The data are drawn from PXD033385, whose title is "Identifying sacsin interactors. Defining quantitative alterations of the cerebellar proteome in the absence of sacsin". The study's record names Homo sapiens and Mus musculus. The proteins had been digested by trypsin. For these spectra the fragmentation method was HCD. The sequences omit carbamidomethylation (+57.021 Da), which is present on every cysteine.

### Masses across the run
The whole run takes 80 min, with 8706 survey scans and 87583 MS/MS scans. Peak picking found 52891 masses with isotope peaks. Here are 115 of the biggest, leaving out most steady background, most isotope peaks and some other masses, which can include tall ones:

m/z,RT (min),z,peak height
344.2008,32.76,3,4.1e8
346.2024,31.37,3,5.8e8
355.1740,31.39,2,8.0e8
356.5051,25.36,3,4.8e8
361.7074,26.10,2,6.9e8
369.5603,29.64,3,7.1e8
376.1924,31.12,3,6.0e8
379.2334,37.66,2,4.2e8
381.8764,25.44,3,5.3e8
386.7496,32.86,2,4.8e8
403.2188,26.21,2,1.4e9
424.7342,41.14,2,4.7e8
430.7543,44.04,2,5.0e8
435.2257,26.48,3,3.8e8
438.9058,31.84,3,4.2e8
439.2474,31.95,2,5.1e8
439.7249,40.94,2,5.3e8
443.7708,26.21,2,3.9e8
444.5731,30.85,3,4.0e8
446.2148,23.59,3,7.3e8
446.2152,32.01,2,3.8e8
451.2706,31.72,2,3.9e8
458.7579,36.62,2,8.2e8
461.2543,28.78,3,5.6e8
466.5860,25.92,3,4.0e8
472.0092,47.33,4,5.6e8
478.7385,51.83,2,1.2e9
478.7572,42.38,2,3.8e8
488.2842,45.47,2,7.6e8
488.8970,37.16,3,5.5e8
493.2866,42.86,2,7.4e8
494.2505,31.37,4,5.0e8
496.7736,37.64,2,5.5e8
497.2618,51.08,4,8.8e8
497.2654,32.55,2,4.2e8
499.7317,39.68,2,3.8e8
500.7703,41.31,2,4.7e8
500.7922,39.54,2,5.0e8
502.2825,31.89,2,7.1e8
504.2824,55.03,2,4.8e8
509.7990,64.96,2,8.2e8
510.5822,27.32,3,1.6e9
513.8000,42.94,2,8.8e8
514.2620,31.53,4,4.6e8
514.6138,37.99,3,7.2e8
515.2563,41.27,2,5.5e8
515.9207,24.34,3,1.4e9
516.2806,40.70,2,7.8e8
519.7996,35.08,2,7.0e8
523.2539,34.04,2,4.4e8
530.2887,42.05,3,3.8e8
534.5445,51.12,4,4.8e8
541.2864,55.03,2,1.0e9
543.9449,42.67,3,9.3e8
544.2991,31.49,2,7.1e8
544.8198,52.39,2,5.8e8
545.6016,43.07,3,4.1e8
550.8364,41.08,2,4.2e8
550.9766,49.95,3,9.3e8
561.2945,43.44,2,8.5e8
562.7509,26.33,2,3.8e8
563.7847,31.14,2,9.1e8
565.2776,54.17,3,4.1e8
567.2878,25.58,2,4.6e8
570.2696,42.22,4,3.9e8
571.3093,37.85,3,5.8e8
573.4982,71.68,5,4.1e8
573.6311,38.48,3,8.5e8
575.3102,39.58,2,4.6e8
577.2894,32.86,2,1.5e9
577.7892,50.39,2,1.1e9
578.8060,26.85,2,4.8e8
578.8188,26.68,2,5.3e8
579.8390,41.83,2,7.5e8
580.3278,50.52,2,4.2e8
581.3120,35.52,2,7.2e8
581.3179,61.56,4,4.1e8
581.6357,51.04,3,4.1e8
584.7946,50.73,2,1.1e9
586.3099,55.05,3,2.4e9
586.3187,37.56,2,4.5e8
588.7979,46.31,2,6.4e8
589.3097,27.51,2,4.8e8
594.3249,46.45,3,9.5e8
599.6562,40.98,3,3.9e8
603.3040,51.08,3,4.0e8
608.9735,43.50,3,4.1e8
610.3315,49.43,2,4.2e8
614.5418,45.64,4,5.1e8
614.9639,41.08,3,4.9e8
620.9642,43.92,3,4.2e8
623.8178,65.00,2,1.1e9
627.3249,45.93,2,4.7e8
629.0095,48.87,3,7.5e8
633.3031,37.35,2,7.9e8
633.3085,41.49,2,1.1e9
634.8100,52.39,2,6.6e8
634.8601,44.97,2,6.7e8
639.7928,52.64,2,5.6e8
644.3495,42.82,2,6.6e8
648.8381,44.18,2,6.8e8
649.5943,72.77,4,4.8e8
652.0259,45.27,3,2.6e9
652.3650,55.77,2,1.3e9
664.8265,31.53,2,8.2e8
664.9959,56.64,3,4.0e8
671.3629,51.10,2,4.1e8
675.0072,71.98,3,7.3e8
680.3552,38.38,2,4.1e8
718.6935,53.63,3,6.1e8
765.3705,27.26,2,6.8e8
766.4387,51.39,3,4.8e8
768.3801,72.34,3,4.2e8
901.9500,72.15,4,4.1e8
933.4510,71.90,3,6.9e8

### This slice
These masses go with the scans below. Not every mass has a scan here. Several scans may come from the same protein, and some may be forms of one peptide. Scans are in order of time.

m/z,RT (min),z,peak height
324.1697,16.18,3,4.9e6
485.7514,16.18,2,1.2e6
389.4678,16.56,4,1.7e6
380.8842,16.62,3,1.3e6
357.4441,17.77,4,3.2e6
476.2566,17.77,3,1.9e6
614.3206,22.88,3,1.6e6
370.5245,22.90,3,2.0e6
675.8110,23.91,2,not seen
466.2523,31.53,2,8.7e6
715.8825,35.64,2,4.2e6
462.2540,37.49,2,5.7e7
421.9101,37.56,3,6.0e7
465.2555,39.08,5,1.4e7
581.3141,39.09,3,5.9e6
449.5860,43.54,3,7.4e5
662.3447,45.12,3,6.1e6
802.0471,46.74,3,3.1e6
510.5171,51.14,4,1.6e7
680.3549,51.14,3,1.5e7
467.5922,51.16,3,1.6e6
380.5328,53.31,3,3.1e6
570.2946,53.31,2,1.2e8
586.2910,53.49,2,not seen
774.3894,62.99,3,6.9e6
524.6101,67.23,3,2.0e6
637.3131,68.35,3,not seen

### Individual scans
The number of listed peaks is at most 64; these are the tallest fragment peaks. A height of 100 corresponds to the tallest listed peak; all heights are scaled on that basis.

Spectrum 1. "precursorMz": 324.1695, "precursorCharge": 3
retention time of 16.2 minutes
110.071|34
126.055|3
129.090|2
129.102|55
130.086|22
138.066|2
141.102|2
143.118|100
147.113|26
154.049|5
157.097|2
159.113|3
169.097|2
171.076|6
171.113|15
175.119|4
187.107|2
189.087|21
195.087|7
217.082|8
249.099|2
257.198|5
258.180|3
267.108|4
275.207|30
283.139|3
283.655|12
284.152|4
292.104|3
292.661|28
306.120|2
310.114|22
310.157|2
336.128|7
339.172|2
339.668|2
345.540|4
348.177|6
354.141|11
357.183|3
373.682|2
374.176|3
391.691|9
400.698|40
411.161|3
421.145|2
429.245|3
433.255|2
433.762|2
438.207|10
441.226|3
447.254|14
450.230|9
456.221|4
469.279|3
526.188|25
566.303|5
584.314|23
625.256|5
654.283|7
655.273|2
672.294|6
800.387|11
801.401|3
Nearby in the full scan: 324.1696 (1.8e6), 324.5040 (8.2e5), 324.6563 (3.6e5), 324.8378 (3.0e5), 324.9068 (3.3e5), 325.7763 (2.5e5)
Match: AVSEHGDKK
P(correct): 99%
Also possible: none found
Peak assignments: 147.113 (y1+); 275.207 (y2+); 447.254 (y4+); 584.314 (y5+); 292.661 (y5++); 357.183 (y6++); 800.387 (y7+); 400.698 (y7++); 450.230 (y8++); 171.113 (b2+); 129.102 (y1-H2O+); 130.086 (y1-NH3+); 257.198 (y2-H2O+); 258.180 (y2-NH3+); 187.107 (y3-NH3++); 429.245 (y4-H2O+); 566.303 (y5-H2O+); 283.655 (y5-H2O++); 348.177 (y6-H2O++); 391.691 (y7-H2O++); 441.226 (y8-H2O++); 143.118 (a2+); 189.087 (SE-CO internal); 195.087 (HG internal); 217.082 (SE internal); 249.099 (EH-H2O internal); 267.108 (EH internal); 310.114 (HGD internal); 336.128 (SEH-H2O internal); 354.141 (SEH internal); 411.161 (SEHG internal); 438.207 (HGDK internal); 110.071 (Imm-H)

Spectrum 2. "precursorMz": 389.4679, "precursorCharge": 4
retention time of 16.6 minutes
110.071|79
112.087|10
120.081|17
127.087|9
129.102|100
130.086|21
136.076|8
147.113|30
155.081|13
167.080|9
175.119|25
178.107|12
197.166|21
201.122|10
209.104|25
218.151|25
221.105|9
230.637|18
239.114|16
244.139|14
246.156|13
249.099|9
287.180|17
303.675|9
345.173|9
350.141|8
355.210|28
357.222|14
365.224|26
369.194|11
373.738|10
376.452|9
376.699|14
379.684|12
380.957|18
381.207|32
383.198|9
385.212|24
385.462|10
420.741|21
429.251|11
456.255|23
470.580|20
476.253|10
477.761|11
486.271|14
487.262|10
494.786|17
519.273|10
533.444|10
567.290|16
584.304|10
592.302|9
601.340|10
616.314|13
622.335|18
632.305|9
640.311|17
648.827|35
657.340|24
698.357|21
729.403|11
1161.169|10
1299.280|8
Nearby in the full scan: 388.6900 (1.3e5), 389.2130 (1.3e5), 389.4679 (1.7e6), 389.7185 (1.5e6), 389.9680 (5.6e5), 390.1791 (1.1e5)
Match: KLSRPFQNQTHAK
P(correct): 99%
Also possible: none found
Peak assignments: 147.113 (y1+); 218.151 (y2+); 355.210 (y3+); 178.107 (y3++); 456.255 (y4+); 584.304 (y5+); 698.357 (y6+); 657.340 (y11++); 476.253 (y12+++); 365.224 (b6++); 429.251 (b7++); 486.271 (b8++); 129.102 (y1-H2O+); 130.086 (y1-NH3+); 201.122 (y2-NH3+); 567.290 (y5-NH3+); 648.827 (y11-NH3++); 420.741 (b7-NH3++); 477.761 (b8-NH3++); 385.212 (prec-NH3++++); 209.104 (HA internal); 221.105 (TH-H2O internal); 239.114 (TH internal); 244.139 (SR internal); 357.222 (LSR internal); 110.071 (Imm-H); 112.087 (Imm-R-NH3); 120.081 (Imm-F); 385.462 (prec-NH3++++ M+1)

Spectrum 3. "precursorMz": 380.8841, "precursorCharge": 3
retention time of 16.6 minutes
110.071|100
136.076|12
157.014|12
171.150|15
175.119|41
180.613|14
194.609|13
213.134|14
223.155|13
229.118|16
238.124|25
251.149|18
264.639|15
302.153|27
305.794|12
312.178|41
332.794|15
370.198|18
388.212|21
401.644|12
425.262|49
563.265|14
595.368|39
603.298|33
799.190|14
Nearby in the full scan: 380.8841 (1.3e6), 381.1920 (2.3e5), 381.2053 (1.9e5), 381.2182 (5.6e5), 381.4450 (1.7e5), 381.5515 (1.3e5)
Match: HLHSAGIIHR
P(correct): 99%
Also possible: none found
Peak assignments: 175.119 (y1+); 312.178 (y2+); 425.262 (y3+); 213.134 (y3++); 595.368 (y5+); 251.149 (b2+); 388.212 (b3+); 194.609 (b3++); 238.124 (b4++); 603.298 (b6+); 302.153 (b6++); 370.198 (b3-H2O+); 229.118 (b4-H2O++); 264.639 (b5-H2O++); 223.155 (a2+); 110.071 (Imm-H)

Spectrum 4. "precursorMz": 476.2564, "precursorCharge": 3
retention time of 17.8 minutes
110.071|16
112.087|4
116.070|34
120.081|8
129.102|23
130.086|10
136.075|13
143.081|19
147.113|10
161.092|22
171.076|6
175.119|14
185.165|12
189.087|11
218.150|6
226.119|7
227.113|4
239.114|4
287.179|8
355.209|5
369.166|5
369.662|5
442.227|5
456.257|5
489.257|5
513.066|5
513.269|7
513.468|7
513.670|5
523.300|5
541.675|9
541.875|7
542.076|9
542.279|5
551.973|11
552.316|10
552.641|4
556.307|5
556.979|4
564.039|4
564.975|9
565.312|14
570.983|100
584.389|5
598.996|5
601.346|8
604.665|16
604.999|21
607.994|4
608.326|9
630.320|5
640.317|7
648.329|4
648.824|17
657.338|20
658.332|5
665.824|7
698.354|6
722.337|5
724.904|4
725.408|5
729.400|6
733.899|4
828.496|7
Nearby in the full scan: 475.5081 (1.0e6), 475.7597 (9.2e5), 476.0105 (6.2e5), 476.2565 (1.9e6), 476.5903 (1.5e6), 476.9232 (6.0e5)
Against scan 2, this peptide measures about 128.10 Da lighter. Recurring here: that scan's y1+, y2+, y3+, y4+, y6+ and y11++.
Match: LSRPFQNQTHAK
P(correct): 99%
Also possible: none found
Peak assignments: 147.113 (y1+); 218.150 (y2+); 355.209 (y3+); 456.257 (y4+); 698.354 (y6+); 657.338 (y11++); 601.346 (b5+); 729.400 (b6+); 129.102 (y1-H2O+); 130.086 (y1-NH3+); 648.329 (y11-H2O++); 648.824 (y11-NH3++); 110.071 (Imm-H); 112.087 (Imm-R-NH3); 120.081 (Imm-F)

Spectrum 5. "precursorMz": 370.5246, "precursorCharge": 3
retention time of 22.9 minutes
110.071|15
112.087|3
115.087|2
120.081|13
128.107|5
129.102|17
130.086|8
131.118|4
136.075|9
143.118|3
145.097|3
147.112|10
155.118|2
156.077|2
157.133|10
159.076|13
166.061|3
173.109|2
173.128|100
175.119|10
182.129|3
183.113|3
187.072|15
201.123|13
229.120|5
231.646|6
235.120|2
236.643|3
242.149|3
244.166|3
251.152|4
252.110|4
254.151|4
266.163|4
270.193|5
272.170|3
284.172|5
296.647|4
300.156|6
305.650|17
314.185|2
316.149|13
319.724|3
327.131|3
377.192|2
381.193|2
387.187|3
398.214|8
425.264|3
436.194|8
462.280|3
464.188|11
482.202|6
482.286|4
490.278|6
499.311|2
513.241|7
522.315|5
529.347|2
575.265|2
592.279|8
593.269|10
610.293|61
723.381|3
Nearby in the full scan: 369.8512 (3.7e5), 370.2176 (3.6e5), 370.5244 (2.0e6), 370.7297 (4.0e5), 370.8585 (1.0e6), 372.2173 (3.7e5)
Match: SLDAIPDNHK
P(correct): 99%
Also possible: none found
Peak assignments: 147.112 (y1+); 284.172 (y2+); 398.214 (y3+); 513.241 (y4+); 610.293 (y5+); 305.650 (y5++); 723.381 (y6+); 201.123 (b2+); 316.149 (b3+); 387.187 (b4+); 129.102 (y1-H2O+); 130.086 (y1-NH3+); 266.163 (y2-H2O+); 592.279 (y5-H2O+); 593.269 (y5-NH3+); 296.647 (y5-H2O++); 183.113 (b2-H2O+); 173.128 (a2+); 159.076 (DA-CO internal); 187.072 (DA internal); 229.120 (LD internal); 252.110 (NH internal); 300.156 (LDA internal); 327.131 (PDN internal); 464.188 (PDNH internal); 110.071 (Imm-H)

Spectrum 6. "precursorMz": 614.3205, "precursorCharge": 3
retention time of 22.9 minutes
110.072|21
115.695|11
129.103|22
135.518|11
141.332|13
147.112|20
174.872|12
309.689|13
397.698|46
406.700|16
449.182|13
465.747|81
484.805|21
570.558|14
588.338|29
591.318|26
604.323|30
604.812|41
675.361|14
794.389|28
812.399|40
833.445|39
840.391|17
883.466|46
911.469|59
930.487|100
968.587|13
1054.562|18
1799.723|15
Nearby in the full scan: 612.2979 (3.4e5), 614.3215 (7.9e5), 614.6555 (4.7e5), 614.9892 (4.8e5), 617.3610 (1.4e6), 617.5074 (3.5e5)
Match: TQGRGGPASVPSASPGTSVK
P(correct): 90%
Also possible: none found
Peak assignments: 147.112 (y1+); 588.338 (y6+); 675.361 (y7+); 833.445 (y9+); 930.487 (y10+); 465.747 (y10++); 812.399 (b9+); 406.700 (b9++); 911.469 (b10+); 129.103 (y1-H2O+); 794.389 (b9-H2O+); 397.698 (b9-H2O++); 883.466 (a10+)

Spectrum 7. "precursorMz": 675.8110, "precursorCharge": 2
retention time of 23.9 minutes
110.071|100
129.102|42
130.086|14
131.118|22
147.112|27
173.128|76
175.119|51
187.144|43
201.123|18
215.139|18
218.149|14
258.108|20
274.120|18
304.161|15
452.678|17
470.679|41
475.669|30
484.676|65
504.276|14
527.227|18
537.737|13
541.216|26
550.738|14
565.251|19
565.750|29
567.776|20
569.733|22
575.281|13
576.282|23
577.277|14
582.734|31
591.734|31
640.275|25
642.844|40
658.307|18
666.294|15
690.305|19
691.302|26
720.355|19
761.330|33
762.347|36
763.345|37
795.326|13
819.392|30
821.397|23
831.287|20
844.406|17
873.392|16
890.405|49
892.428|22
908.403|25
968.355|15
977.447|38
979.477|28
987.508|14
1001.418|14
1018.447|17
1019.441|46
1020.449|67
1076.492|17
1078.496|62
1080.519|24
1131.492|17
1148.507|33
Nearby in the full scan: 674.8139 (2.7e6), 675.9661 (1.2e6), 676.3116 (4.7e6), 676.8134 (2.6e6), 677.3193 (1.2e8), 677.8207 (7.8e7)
Match: unassigned

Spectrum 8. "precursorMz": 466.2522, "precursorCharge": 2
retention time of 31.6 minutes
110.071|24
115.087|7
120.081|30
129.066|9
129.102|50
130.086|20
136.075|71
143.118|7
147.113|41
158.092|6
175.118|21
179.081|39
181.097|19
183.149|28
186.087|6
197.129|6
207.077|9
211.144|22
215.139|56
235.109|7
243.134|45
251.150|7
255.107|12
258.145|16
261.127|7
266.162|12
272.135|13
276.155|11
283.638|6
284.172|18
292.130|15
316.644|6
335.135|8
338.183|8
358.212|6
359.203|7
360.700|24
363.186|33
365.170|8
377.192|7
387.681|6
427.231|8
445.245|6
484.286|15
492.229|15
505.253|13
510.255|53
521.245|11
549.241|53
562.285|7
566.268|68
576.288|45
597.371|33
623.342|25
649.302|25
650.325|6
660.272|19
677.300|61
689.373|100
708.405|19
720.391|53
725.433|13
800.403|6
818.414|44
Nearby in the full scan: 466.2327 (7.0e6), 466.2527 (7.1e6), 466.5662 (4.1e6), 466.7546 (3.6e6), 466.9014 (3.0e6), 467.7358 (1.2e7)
Match: [Carbamyl]-YQLSIHK
P(correct): 90%
Also possible: none found
Peak assignments: 147.113 (y1+); 284.172 (y2+); 484.286 (y4+); 597.371 (y5+); 725.433 (y6+); 207.077 (b1+); 335.135 (b2+); 129.102 (y1-H2O+); 130.086 (y1-NH3+); 266.162 (y2-H2O+); 708.405 (y6-NH3+); 179.081 (a1+); 338.183 (SIH internal); 110.071 (Imm-H); 136.075 (Imm-Y)

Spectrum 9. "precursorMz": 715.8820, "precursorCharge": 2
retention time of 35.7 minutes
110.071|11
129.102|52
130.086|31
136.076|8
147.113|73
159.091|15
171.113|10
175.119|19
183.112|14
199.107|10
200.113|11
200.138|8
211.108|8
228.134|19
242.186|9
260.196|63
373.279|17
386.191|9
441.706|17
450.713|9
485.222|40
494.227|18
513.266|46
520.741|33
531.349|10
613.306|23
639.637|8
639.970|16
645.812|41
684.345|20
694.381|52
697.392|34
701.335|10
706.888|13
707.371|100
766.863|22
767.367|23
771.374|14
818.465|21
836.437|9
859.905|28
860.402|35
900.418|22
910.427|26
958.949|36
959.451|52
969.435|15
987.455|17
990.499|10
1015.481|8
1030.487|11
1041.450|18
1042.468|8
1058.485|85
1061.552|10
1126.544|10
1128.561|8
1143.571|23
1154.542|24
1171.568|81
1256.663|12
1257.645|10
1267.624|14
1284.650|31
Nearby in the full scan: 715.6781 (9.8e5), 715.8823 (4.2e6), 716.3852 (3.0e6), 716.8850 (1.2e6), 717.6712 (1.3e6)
Match: [Carbamyl]-RAVAGDASESALLK
P(correct): 70%
Also possible: none found
Peak assignments: 147.113 (y1+); 260.196 (y2+); 373.279 (y3+); 531.349 (y5+); 818.465 (y8+); 990.499 (y10+); 1061.552 (y11+); 200.113 (b1+); 613.306 (b6+); 684.345 (b7+); 771.374 (b8+); 386.191 (b8++); 900.418 (b9+); 450.713 (b9++); 987.455 (b10+); 494.227 (b10++); 1058.485 (b11+); 1171.568 (b12+); 1284.650 (b13+); 129.102 (y1-H2O+); 130.086 (y1-NH3+); 242.186 (y2-H2O+); 441.706 (b9-H2O++); 969.435 (b10-H2O+); 485.222 (b10-H2O++); 1041.450 (b11-NH3+); 520.741 (b11-H2O++); 1154.542 (b12-NH3+); 1267.624 (b13-NH3+); 959.451 (a10+); 1030.487 (a11+); 1143.571 (a12+); 1256.663 (a13+); 707.371 (prec-NH3++); 171.113 (AV internal); 228.134 (VAG internal)

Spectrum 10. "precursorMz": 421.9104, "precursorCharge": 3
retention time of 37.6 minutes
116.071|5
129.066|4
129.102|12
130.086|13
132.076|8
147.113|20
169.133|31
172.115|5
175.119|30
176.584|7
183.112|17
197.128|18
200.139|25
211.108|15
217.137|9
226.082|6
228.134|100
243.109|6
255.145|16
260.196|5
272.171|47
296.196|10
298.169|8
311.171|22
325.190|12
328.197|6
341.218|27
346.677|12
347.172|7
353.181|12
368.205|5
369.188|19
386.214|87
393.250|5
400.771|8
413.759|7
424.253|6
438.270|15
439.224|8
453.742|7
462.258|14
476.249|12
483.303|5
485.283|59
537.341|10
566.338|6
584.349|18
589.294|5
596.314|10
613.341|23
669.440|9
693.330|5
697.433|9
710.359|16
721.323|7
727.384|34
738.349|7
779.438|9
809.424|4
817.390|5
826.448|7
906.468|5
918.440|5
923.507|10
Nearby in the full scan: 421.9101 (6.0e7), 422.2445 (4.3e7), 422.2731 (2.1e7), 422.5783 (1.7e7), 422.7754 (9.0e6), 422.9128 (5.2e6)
Match: LNIPVNQVNPR
P(correct): 99%
Also possible: none found
Peak assignments: 175.119 (y1+); 272.171 (y2+); 386.214 (y3+); 485.283 (y4+); 613.341 (y5+); 727.384 (y6+); 826.448 (y7+); 923.507 (y8+); 462.258 (y8++); 228.134 (b2+); 341.218 (b3+); 438.270 (b4+); 537.341 (b5+); 779.438 (b7+); 255.145 (y2-NH3+); 368.205 (y3-H2O+); 369.188 (y3-NH3+); 596.314 (y5-NH3+); 710.359 (y6-NH3+); 809.424 (y7-NH3+); 453.742 (y8-NH3++); 211.108 (b2-NH3+); 200.139 (a2+); 169.133 (PV-CO internal); 197.128 (PV internal); 243.109 (NQ internal); 311.171 (PVN internal); 424.253 (NIPV internal)

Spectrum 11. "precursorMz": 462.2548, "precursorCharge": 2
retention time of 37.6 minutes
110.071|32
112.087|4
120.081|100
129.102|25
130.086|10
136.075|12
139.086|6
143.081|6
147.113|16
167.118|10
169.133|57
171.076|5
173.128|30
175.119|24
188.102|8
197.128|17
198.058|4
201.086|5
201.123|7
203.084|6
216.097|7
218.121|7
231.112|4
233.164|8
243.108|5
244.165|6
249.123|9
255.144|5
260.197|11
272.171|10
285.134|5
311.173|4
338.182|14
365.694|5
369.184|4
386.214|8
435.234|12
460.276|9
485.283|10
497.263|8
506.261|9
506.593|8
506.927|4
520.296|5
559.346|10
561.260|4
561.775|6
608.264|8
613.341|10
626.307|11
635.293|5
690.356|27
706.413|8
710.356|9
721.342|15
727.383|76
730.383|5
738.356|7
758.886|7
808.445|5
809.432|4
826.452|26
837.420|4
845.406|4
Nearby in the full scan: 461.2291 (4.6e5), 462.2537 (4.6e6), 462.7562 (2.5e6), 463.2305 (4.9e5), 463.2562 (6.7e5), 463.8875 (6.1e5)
Against scan 10, the neutral mass is about 340.21 Da lighter. The peaks in common include that scan's y1+, y2+, y3+, y4+, y5+, y6+ and y7+. Shifted by that mass: scan 10's b5+ to 197.128 (b2+ here).
Match: PVNQVNPR
P(correct): 99%
Also possible: none found
Peak assignments: 175.119 (y1+); 272.171 (y2+); 386.214 (y3+); 485.283 (y4+); 613.341 (y5+); 727.383 (y6+); 826.452 (y7+); 197.128 (b2+); 311.173 (b3+); 255.144 (y2-NH3+); 369.184 (y3-NH3+); 710.356 (y6-NH3+); 809.432 (y7-NH3+); 169.133 (a2+); 112.087 (Imm-R-NH3)

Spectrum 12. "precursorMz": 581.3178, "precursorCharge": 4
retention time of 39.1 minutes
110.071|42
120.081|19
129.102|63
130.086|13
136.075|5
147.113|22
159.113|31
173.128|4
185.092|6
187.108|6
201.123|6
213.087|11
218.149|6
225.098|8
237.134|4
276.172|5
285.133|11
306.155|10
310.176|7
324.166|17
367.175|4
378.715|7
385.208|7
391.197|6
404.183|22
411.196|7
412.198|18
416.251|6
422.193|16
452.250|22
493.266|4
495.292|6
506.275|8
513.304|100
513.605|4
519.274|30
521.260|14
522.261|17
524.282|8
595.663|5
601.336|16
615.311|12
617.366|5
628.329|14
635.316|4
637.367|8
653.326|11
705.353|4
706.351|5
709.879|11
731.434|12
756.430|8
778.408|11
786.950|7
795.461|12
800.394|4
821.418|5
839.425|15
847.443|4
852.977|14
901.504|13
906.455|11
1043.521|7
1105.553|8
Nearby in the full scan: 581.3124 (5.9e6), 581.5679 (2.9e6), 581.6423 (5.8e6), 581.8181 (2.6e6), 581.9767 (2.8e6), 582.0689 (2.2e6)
Match: HFHVPDQGINIYRKPPIYK
P(correct): 99%
Also possible: none found
Peak assignments: 147.113 (y1+); 310.176 (y2+); 617.366 (y5+); 731.434 (y12++); 795.461 (y13++); 852.977 (y14++); 901.504 (y15++); 601.336 (y15+++); 285.133 (b2+); 422.193 (b3+); 521.260 (b4+); 367.175 (b6++); 129.102 (y1-H2O+); 130.086 (y1-NH3+); 786.950 (y13-NH3++); 404.183 (b3-H2O+); 493.266 (a4+); 391.197 (NIY internal); 110.071 (Imm-H); 120.081 (Imm-F); 136.075 (Imm-Y)
Another precursor seems to contribute: SVHSLISDFKDPPTAK (3+), giving 187.108 (b2+); 218.149 (y2+); 324.166 (b3+); 411.196 (b4+); 416.251 (y4+); 513.304 (y5+); 524.282 (b5+); 628.329 (y6+); 637.367 (b6+); 756.430 (y7+); 839.425 (b8+); 1105.553 (y10+)

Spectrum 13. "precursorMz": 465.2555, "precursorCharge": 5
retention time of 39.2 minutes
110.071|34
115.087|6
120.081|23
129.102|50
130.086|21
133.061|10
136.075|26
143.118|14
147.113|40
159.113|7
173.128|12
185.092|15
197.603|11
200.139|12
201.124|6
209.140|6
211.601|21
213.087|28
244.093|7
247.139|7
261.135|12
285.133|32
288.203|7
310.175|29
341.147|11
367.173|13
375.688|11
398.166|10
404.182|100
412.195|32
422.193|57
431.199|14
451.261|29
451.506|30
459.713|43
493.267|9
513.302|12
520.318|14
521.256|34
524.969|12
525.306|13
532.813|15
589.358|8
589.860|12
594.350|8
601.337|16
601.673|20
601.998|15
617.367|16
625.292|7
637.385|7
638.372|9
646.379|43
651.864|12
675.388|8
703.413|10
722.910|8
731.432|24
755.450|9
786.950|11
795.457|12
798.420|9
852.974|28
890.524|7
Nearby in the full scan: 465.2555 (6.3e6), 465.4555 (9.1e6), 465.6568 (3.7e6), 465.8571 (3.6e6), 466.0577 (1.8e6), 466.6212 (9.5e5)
Same neutral mass as scan 12, in a different charge state and at about the same time. Recurring here: that scan's b6++, y1+, y2+, y5+, y12++, y13++, y14++ and y15+++.
Match: HFHVPDQGINIYRKPPIYK
P(correct): 99%
Also possible: none found
Peak assignments: 147.113 (y1+); 310.175 (y2+); 520.318 (y4+); 617.367 (y5+); 532.813 (y8++); 589.358 (y9++); 646.379 (y10++); 731.432 (y12++); 795.457 (y13++); 852.974 (y14++); 601.337 (y15+++); 285.133 (b2+); 422.193 (b3+); 211.601 (b3++); 521.256 (b4+); 261.135 (b4++); 367.173 (b6++); 431.199 (b7++); 459.713 (b8++); 129.102 (y1-H2O+); 130.086 (y1-NH3+); 722.910 (y12-NH3++); 786.950 (y13-NH3++); 404.182 (b3-H2O+); 493.267 (a4+); 185.092 (PD-CO internal); 213.087 (PD internal); 244.093 (DQ internal); 341.147 (PDQ internal); 398.166 (PDQG internal); 625.292 (PDQGIN internal); 110.071 (Imm-H); 120.081 (Imm-F); 136.075 (Imm-Y); 589.860 (y9++ M+1); 601.673 (y15+++ M+1)

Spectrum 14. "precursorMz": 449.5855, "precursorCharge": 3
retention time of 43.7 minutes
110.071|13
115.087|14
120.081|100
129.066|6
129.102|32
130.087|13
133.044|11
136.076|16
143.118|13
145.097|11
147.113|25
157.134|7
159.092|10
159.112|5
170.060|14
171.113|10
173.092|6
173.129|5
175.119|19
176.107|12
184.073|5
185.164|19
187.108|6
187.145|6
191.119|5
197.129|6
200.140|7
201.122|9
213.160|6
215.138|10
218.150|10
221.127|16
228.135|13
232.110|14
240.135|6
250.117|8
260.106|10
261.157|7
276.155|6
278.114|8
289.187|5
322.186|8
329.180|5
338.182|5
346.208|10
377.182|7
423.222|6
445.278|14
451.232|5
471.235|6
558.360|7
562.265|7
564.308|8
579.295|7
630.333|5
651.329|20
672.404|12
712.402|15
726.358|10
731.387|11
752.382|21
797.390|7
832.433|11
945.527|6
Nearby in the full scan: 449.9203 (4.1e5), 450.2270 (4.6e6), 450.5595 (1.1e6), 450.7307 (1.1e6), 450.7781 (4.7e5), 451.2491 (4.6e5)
Match: NYVQGINLVQAK
P(correct): 99%
Also possible: none found
Peak assignments: 147.113 (y1+); 218.150 (y2+); 346.208 (y3+); 445.278 (y4+); 558.360 (y5+); 672.404 (y6+); 278.114 (b2+); 377.182 (b3+); 562.265 (b5+); 129.102 (y1-H2O+); 130.087 (y1-NH3+); 200.140 (y2-H2O+); 201.122 (y2-NH3+); 329.180 (y3-NH3+); 260.106 (b2-H2O+); 250.117 (a2+); 136.076 (Imm-Y)

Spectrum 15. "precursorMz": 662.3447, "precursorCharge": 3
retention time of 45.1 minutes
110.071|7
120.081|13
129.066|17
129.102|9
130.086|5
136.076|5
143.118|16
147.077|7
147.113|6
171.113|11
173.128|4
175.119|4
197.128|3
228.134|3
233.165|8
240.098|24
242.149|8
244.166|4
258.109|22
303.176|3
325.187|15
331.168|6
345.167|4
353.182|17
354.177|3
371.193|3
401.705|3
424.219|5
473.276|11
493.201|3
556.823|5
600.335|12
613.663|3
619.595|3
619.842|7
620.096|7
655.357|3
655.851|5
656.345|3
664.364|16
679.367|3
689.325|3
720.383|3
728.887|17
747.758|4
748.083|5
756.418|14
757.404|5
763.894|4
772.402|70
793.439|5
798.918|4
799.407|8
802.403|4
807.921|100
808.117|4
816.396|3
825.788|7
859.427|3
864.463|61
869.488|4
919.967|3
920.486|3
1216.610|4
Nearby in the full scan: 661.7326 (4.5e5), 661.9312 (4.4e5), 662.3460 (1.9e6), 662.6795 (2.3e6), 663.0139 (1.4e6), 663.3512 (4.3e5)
Match: EQIASEQSSRLPWAVAGR
P(correct): 99%
Also possible: none found
Peak assignments: 175.119 (y1+); 303.176 (y3+); 756.418 (y7+); 556.823 (y10++); 600.335 (y11++); 664.364 (y12++); 728.887 (y13++); 772.402 (y14++); 807.921 (y15++); 864.463 (y16++); 258.109 (b2+); 371.193 (b3+); 655.357 (y12-H2O++); 655.851 (y12-NH3++); 763.894 (y14-NH3++); 798.918 (y15-H2O++); 799.407 (y15-NH3++); 240.098 (b2-H2O+); 353.182 (b3-H2O+); 424.219 (b4-H2O+); 656.345 (prec-H2O+++); 129.066 (AG internal); 143.118 (AV-CO internal); 171.113 (AV internal); 228.134 (VAG internal); 242.149 (QI internal)

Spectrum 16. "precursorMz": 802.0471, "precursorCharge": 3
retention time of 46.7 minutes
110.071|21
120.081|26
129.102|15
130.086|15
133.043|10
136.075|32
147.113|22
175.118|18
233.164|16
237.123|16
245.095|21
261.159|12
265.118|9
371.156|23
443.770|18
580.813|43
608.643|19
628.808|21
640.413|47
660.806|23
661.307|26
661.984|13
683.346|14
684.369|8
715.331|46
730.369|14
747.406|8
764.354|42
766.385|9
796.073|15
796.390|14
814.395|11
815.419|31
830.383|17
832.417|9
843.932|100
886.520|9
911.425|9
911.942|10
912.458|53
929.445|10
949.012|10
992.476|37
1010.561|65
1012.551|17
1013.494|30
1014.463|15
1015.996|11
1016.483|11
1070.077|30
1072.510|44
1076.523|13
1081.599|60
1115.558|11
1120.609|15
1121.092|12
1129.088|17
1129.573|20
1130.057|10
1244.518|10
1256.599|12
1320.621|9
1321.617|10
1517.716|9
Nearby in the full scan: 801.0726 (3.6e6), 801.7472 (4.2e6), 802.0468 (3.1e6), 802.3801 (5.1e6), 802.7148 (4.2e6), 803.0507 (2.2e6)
Match: IFCCHGGLSPDLQSMEQIRR
P(correct): 90%
Also possible: none found
Peak assignments: 175.118 (y1+); 580.813 (y9++); 730.369 (y12++); 815.419 (y14++); 843.932 (y15++); 912.458 (y16++); 992.476 (y17++); 661.984 (y17+++); 715.331 (y18+++); 764.354 (y19+++); 261.159 (b2+); 1244.518 (b11+); 233.164 (a2+); 110.071 (Imm-H); 120.081 (Imm-F); 133.043 (Imm-C(cam))

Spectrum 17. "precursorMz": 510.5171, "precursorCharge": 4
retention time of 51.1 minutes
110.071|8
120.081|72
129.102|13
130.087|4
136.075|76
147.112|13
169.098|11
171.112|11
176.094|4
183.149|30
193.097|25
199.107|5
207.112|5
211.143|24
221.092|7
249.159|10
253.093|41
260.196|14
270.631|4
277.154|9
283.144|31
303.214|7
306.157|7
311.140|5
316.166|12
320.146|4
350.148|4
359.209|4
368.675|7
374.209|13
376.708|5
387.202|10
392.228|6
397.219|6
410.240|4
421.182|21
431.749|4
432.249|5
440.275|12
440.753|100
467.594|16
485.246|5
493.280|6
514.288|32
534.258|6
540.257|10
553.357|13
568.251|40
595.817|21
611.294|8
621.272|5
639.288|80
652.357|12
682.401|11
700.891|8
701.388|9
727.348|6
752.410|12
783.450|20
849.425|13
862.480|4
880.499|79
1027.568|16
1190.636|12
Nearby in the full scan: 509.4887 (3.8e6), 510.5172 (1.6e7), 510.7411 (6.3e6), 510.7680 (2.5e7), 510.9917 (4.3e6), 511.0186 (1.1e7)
Match: DHPAFAPLYFPTELHRK
P(correct): 99%
Also possible: none found
Peak assignments: 147.112 (y1+); 303.214 (y2+); 440.275 (y3+); 553.357 (y4+); 682.401 (y5+); 783.450 (y6+); 392.228 (y6++); 880.499 (y7+); 440.753 (y7++); 1027.568 (y8+); 514.288 (y8++); 1190.636 (y9+); 595.817 (y9++); 652.357 (y10++); 700.891 (y11++); 467.594 (y11+++); 253.093 (b2+); 350.148 (b3+); 421.182 (b4+); 568.251 (b5+); 639.288 (b6+); 320.146 (b6++); 368.675 (b7++); 849.425 (b8+); 129.102 (y1-H2O+); 130.087 (y1-NH3+); 862.480 (y7-H2O+); 431.749 (y7-H2O++); 621.272 (b6-H2O+); 311.140 (b6-H2O++); 540.257 (a5+); 611.294 (a6+); 169.098 (PA internal); 171.112 (PT-CO internal); 183.149 (PL-CO internal); 199.107 (PT internal); 211.143 (PL internal); 249.159 (LY-CO internal); 277.154 (LY internal); 306.157 (HPA internal); 316.166 (PAF internal); 374.209 (PLY internal); 387.202 (PAFA internal); 110.071 (Imm-H); 120.081 (Imm-F); 136.075 (Imm-Y); 701.388 (y11++ M+1)

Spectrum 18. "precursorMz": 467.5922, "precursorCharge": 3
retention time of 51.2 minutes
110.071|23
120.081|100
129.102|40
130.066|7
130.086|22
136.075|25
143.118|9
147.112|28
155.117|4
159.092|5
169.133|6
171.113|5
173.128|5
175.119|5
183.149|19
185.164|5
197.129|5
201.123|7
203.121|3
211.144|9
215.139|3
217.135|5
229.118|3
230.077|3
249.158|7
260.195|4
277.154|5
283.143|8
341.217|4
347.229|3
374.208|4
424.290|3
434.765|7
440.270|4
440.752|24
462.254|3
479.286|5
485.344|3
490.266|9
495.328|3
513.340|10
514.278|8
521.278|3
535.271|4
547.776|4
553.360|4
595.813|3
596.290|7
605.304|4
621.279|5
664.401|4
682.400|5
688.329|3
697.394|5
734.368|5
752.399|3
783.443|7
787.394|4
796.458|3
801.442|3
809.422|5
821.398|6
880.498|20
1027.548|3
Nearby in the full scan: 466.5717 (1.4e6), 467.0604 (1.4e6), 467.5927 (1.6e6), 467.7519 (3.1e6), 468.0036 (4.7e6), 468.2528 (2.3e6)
Relative to scan 17, the neutral mass is about 638.28 Da lighter. Shared peaks include scan 17's y4+, y5+, y6+, y7+, y7++, y8+, y8++ and y9++. Moved by the same mass: scan 17's b8+ to 211.144 (b2+ here).
Match: PLYFPTELHRK
P(correct): 99%
Also possible: none found
Peak assignments: 147.112 (y1+); 440.270 (y3+); 553.360 (y4+); 682.400 (y5+); 783.443 (y6+); 880.498 (y7+); 440.752 (y7++); 1027.548 (y8+); 514.278 (y8++); 595.813 (y9++); 211.144 (b2+); 374.208 (b3+); 521.278 (b4+); 129.102 (y1-H2O+); 130.086 (y1-NH3+); 664.401 (y5-H2O+); 183.149 (a2+); 249.158 (LY-CO internal); 277.154 (LY internal); 110.071 (Imm-H); 120.081 (Imm-F); 136.075 (Imm-Y)

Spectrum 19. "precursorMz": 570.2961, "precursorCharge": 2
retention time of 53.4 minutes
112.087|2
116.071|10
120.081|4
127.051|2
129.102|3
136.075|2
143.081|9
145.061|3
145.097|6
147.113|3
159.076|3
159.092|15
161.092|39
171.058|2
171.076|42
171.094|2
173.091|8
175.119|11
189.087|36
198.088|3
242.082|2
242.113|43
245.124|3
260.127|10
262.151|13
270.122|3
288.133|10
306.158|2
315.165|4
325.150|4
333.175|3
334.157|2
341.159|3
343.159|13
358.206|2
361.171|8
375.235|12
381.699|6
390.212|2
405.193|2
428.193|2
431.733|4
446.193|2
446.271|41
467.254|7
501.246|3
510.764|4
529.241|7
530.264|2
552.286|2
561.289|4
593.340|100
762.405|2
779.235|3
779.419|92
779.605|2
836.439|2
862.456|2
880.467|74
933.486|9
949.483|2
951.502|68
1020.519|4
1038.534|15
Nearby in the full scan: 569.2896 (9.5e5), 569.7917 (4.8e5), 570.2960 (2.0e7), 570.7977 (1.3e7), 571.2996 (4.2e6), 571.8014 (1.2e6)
Match: TSATWFALSR
P(correct): 99%
Also possible: none found
Peak assignments: 175.119 (y1+); 262.151 (y2+); 375.235 (y3+); 446.271 (y4+); 593.340 (y5+); 779.419 (y6+); 390.212 (y6++); 880.467 (y7+); 951.502 (y8+); 1038.534 (y9+); 189.087 (b2+); 260.127 (b3+); 361.171 (b4+); 245.124 (y2-NH3+); 358.206 (y3-NH3+); 381.699 (y6-NH3++); 862.456 (y7-H2O+); 431.733 (y7-H2O++); 933.486 (y8-H2O+); 467.254 (y8-H2O++); 1020.519 (y9-H2O+); 510.764 (y9-H2O++); 171.076 (b2-H2O+); 242.113 (b3-H2O+); 343.159 (b4-H2O+); 529.241 (b5-H2O+); 161.092 (a2+); 333.175 (a4+); 561.289 (prec-H2O++); 145.097 (AT-CO internal); 159.076 (SA internal); 173.091 (AT internal); 270.122 (TW-H2O internal); 288.133 (TW internal); 306.158 (WF-CO internal); 334.157 (WF internal); 405.193 (WFA internal); 112.087 (Imm-R-NH3); 120.081 (Imm-F); 159.092 (Imm-W)

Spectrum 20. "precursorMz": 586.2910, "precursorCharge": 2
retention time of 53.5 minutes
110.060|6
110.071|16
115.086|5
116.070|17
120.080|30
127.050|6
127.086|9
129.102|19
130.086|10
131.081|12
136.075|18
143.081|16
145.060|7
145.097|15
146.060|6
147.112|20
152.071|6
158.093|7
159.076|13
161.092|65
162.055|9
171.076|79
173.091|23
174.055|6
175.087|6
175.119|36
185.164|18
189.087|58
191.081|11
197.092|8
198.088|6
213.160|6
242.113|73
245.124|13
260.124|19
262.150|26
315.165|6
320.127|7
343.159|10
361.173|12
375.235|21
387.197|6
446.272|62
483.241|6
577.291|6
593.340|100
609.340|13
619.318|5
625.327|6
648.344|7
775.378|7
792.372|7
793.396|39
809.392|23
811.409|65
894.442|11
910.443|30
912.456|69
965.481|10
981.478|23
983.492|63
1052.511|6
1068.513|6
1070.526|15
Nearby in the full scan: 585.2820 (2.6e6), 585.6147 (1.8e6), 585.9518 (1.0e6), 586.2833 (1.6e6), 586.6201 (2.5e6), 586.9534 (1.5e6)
Relative to scan 19, the neutral mass is about 31.99 Da heavier. Shared peaks include scan 19's b2+, b3+, b4+, y1+, y2+, y3+, y4+ and y5+. Shifted by that mass: scan 19's y6+ to 811.409, y7+ to 912.456, y8+ to 983.492, y9+ to 1070.526.
Match: TSATW[Dioxidation]FALSR
P(correct): 90%
Also possible: none found
Peak assignments: 175.119 (y1+); 262.150 (y2+); 375.235 (y3+); 446.272 (y4+); 593.340 (y5+); 811.409 (y6+); 912.456 (y7+); 983.492 (y8+); 1070.526 (y9+); 189.087 (b2+); 260.124 (b3+); 361.173 (b4+); 158.093 (y1-NH3+); 245.124 (y2-NH3+); 793.396 (y6-H2O+); 894.442 (y7-H2O+); 965.481 (y8-H2O+); 483.241 (y8-H2O++); 1052.511 (y9-H2O+); 171.076 (b2-H2O+); 242.113 (b3-H2O+); 343.159 (b4-H2O+); 161.092 (a2+); 131.081 (SA-CO internal); 145.097 (AT-CO internal); 159.076 (SA internal); 173.091 (AT internal); 120.080 (Imm-F)

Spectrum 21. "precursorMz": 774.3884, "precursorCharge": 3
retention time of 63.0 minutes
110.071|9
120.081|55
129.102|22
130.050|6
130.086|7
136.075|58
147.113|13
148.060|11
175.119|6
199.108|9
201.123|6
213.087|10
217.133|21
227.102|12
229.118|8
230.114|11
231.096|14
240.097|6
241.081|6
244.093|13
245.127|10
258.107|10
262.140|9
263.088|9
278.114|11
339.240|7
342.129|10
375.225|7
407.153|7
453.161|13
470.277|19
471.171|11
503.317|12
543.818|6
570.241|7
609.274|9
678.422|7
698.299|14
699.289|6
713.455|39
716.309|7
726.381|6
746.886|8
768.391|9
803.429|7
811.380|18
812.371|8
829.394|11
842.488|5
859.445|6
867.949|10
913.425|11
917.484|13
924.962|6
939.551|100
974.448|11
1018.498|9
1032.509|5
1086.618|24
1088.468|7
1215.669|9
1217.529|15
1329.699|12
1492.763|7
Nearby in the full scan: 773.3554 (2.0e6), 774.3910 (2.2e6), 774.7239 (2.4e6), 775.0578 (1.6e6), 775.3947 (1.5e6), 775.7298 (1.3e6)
Match: QETEVELYNEFPEPIKLDK
P(correct): 99%
Also possible: none found
Peak assignments: 147.113 (y1+); 262.140 (y2+); 375.225 (y3+); 503.317 (y4+); 713.455 (y6+); 939.551 (y8+); 470.277 (y8++); 1086.618 (y9+); 543.818 (y9++); 1215.669 (y10+); 1329.699 (y11+); 1492.763 (y12+); 746.886 (y12++); 803.429 (y13++); 867.949 (y14++); 917.484 (y15++); 258.107 (b2+); 716.309 (b6+); 829.394 (b7+); 129.102 (y1-H2O+); 130.086 (y1-NH3+); 859.445 (y14-NH3++); 240.097 (b2-H2O+); 241.081 (b2-NH3+); 342.129 (b3-NH3+); 471.171 (b4-NH3+); 570.241 (b5-NH3+); 698.299 (b6-H2O+); 699.289 (b6-NH3+); 811.380 (b7-H2O+); 812.371 (b7-NH3+); 974.448 (b8-H2O+); 1217.529 (b10-H2O+); 230.114 (a2+); 768.391 (prec-H2O+++); 199.108 (PE-CO internal); 201.123 (EV-CO internal); 213.087 (ET-H2O internal); 217.133 (FP-CO internal); 227.102 (PE internal); 229.118 (EV internal); 231.096 (ET internal); 244.093 (NE internal); 245.127 (FP internal); 278.114 (YN internal); 339.240 (PIK internal); 407.153 (YNE internal); 678.422 (PEPIKL internal); 120.081 (Imm-F); 136.075 (Imm-Y)

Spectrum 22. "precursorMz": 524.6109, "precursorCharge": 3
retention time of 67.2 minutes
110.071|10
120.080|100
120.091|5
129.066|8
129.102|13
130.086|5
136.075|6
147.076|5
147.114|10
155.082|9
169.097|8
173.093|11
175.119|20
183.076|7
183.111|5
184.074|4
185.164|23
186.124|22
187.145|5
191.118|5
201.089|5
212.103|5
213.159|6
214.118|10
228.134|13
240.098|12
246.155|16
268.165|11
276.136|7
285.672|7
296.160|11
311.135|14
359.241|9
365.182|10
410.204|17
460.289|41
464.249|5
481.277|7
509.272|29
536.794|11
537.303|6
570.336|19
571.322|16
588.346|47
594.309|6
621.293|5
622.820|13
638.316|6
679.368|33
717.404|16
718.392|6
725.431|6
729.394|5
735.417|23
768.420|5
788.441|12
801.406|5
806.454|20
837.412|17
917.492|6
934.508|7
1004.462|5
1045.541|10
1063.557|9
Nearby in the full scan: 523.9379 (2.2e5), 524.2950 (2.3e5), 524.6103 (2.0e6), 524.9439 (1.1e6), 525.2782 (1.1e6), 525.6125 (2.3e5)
Match: [Glu->pyro-Glu]-EAINVEQAFQTIAR
P(correct): 70%
Also possible: none found
Peak assignments: 175.119 (y1+); 246.155 (y2+); 359.241 (y3+); 460.289 (y4+); 588.346 (y5+); 735.417 (y6+); 806.454 (y7+); 934.508 (y8+); 1063.557 (y9+); 183.076 (b2+); 296.160 (b3+); 410.204 (b4+); 509.272 (b5+); 638.316 (b6+); 837.412 (b8+); 570.336 (y5-H2O+); 571.322 (y5-NH3+); 285.672 (y5-H2O++); 717.404 (y6-H2O+); 718.392 (y6-NH3+); 788.441 (y7-H2O+); 917.492 (y8-NH3+); 1045.541 (y9-H2O+); 621.293 (b6-NH3+); 155.082 (a2+); 268.165 (a3+); 481.277 (a5+); 186.124 (NV-CO internal); 214.118 (NV internal); 228.134 (IN internal); 276.136 (FQ internal); 120.080 (Imm-F)

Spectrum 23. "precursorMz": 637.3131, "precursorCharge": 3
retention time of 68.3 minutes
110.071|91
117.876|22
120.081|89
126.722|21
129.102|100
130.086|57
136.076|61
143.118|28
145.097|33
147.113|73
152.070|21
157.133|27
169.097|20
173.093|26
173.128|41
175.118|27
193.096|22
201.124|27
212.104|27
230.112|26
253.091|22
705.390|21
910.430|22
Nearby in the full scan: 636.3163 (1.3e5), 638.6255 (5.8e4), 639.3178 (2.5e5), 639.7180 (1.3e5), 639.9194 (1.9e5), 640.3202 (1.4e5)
Match: none found

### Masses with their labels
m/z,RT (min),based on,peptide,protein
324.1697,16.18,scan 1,AVSEHGDKK,Atp1a1
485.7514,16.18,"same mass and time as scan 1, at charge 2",AVSEHGDKK,Atp1a1
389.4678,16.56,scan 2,KLSRPFQNQTHAK,Mapk9 (or a close relative)
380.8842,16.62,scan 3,HLHSAGIIHR,Mapk9 (or a close relative)
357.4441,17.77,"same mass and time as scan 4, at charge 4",LSRPFQNQTHAK,Mapk9 (or a close relative)
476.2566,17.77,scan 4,LSRPFQNQTHAK,Mapk9 (or a close relative)
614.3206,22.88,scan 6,TQGRGGPASVPSASPGTSVK,Dync1li2
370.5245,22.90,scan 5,SLDAIPDNHK,Capzb
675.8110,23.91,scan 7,unlabelled,-
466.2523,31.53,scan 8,[Carbamyl]-YQLSIHK,Atp1a1
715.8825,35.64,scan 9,[Carbamyl]-RAVAGDASESALLK (uncertain),"Atp1a1, if the peptide is right"
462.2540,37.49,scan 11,PVNQVNPR,Atp1a1
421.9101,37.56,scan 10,LNIPVNQVNPR,Atp1a1
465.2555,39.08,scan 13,HFHVPDQGINIYRKPPIYK,Ablim1
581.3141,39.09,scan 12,HFHVPDQGINIYRKPPIYK,Ablim1
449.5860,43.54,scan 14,NYVQGINLVQAK,Mrpl12
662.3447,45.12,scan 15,EQIASEQSSRLPWAVAGR,Sccpdh
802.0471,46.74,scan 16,IFCCHGGLSPDLQSMEQIRR,Ppp1ca (or a close relative)
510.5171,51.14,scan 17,DHPAFAPLYFPTELHRK,Hmox2
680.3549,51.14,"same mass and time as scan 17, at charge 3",DHPAFAPLYFPTELHRK,Hmox2
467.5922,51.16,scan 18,PLYFPTELHRK,Hmox2
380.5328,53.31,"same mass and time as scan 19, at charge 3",TSATWFALSR,Atp1a1
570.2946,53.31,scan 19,TSATWFALSR,Atp1a1
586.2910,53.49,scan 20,TSATW[Dioxidation]FALSR,Atp1a1
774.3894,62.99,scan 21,QETEVELYNEFPEPIKLDK,Rab7a
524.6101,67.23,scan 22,[Glu->pyro-Glu]-EAINVEQAFQTIAR (uncertain),"Rab7a, if the peptide is right"
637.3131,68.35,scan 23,unlabelled,-

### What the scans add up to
- Scans 1, 8, 10, 11, 19 and 20: 5 peptides of Sodium/potassium-transporting ATPase subunit alpha-1 (Atp1a1, Q8VDN2). These scans cover residues 14-22, 414-423, 488-494 and 648-658 of its 1023 residues. Scan 9 may belong here too.
- Scans 2, 3 and 4: 3 peptides of Mitogen-activated protein kinase 9 (Mapk9, Q9WTU6). These scans cover residues 56-68 and 141-150 of its 423 residues. Each could also come from a close relative.
- Scans 17 and 18: 2 peptides of Heme oxygenase 2 (Hmox2, O70252). These scans cover residues 89-105 of its 315 residues.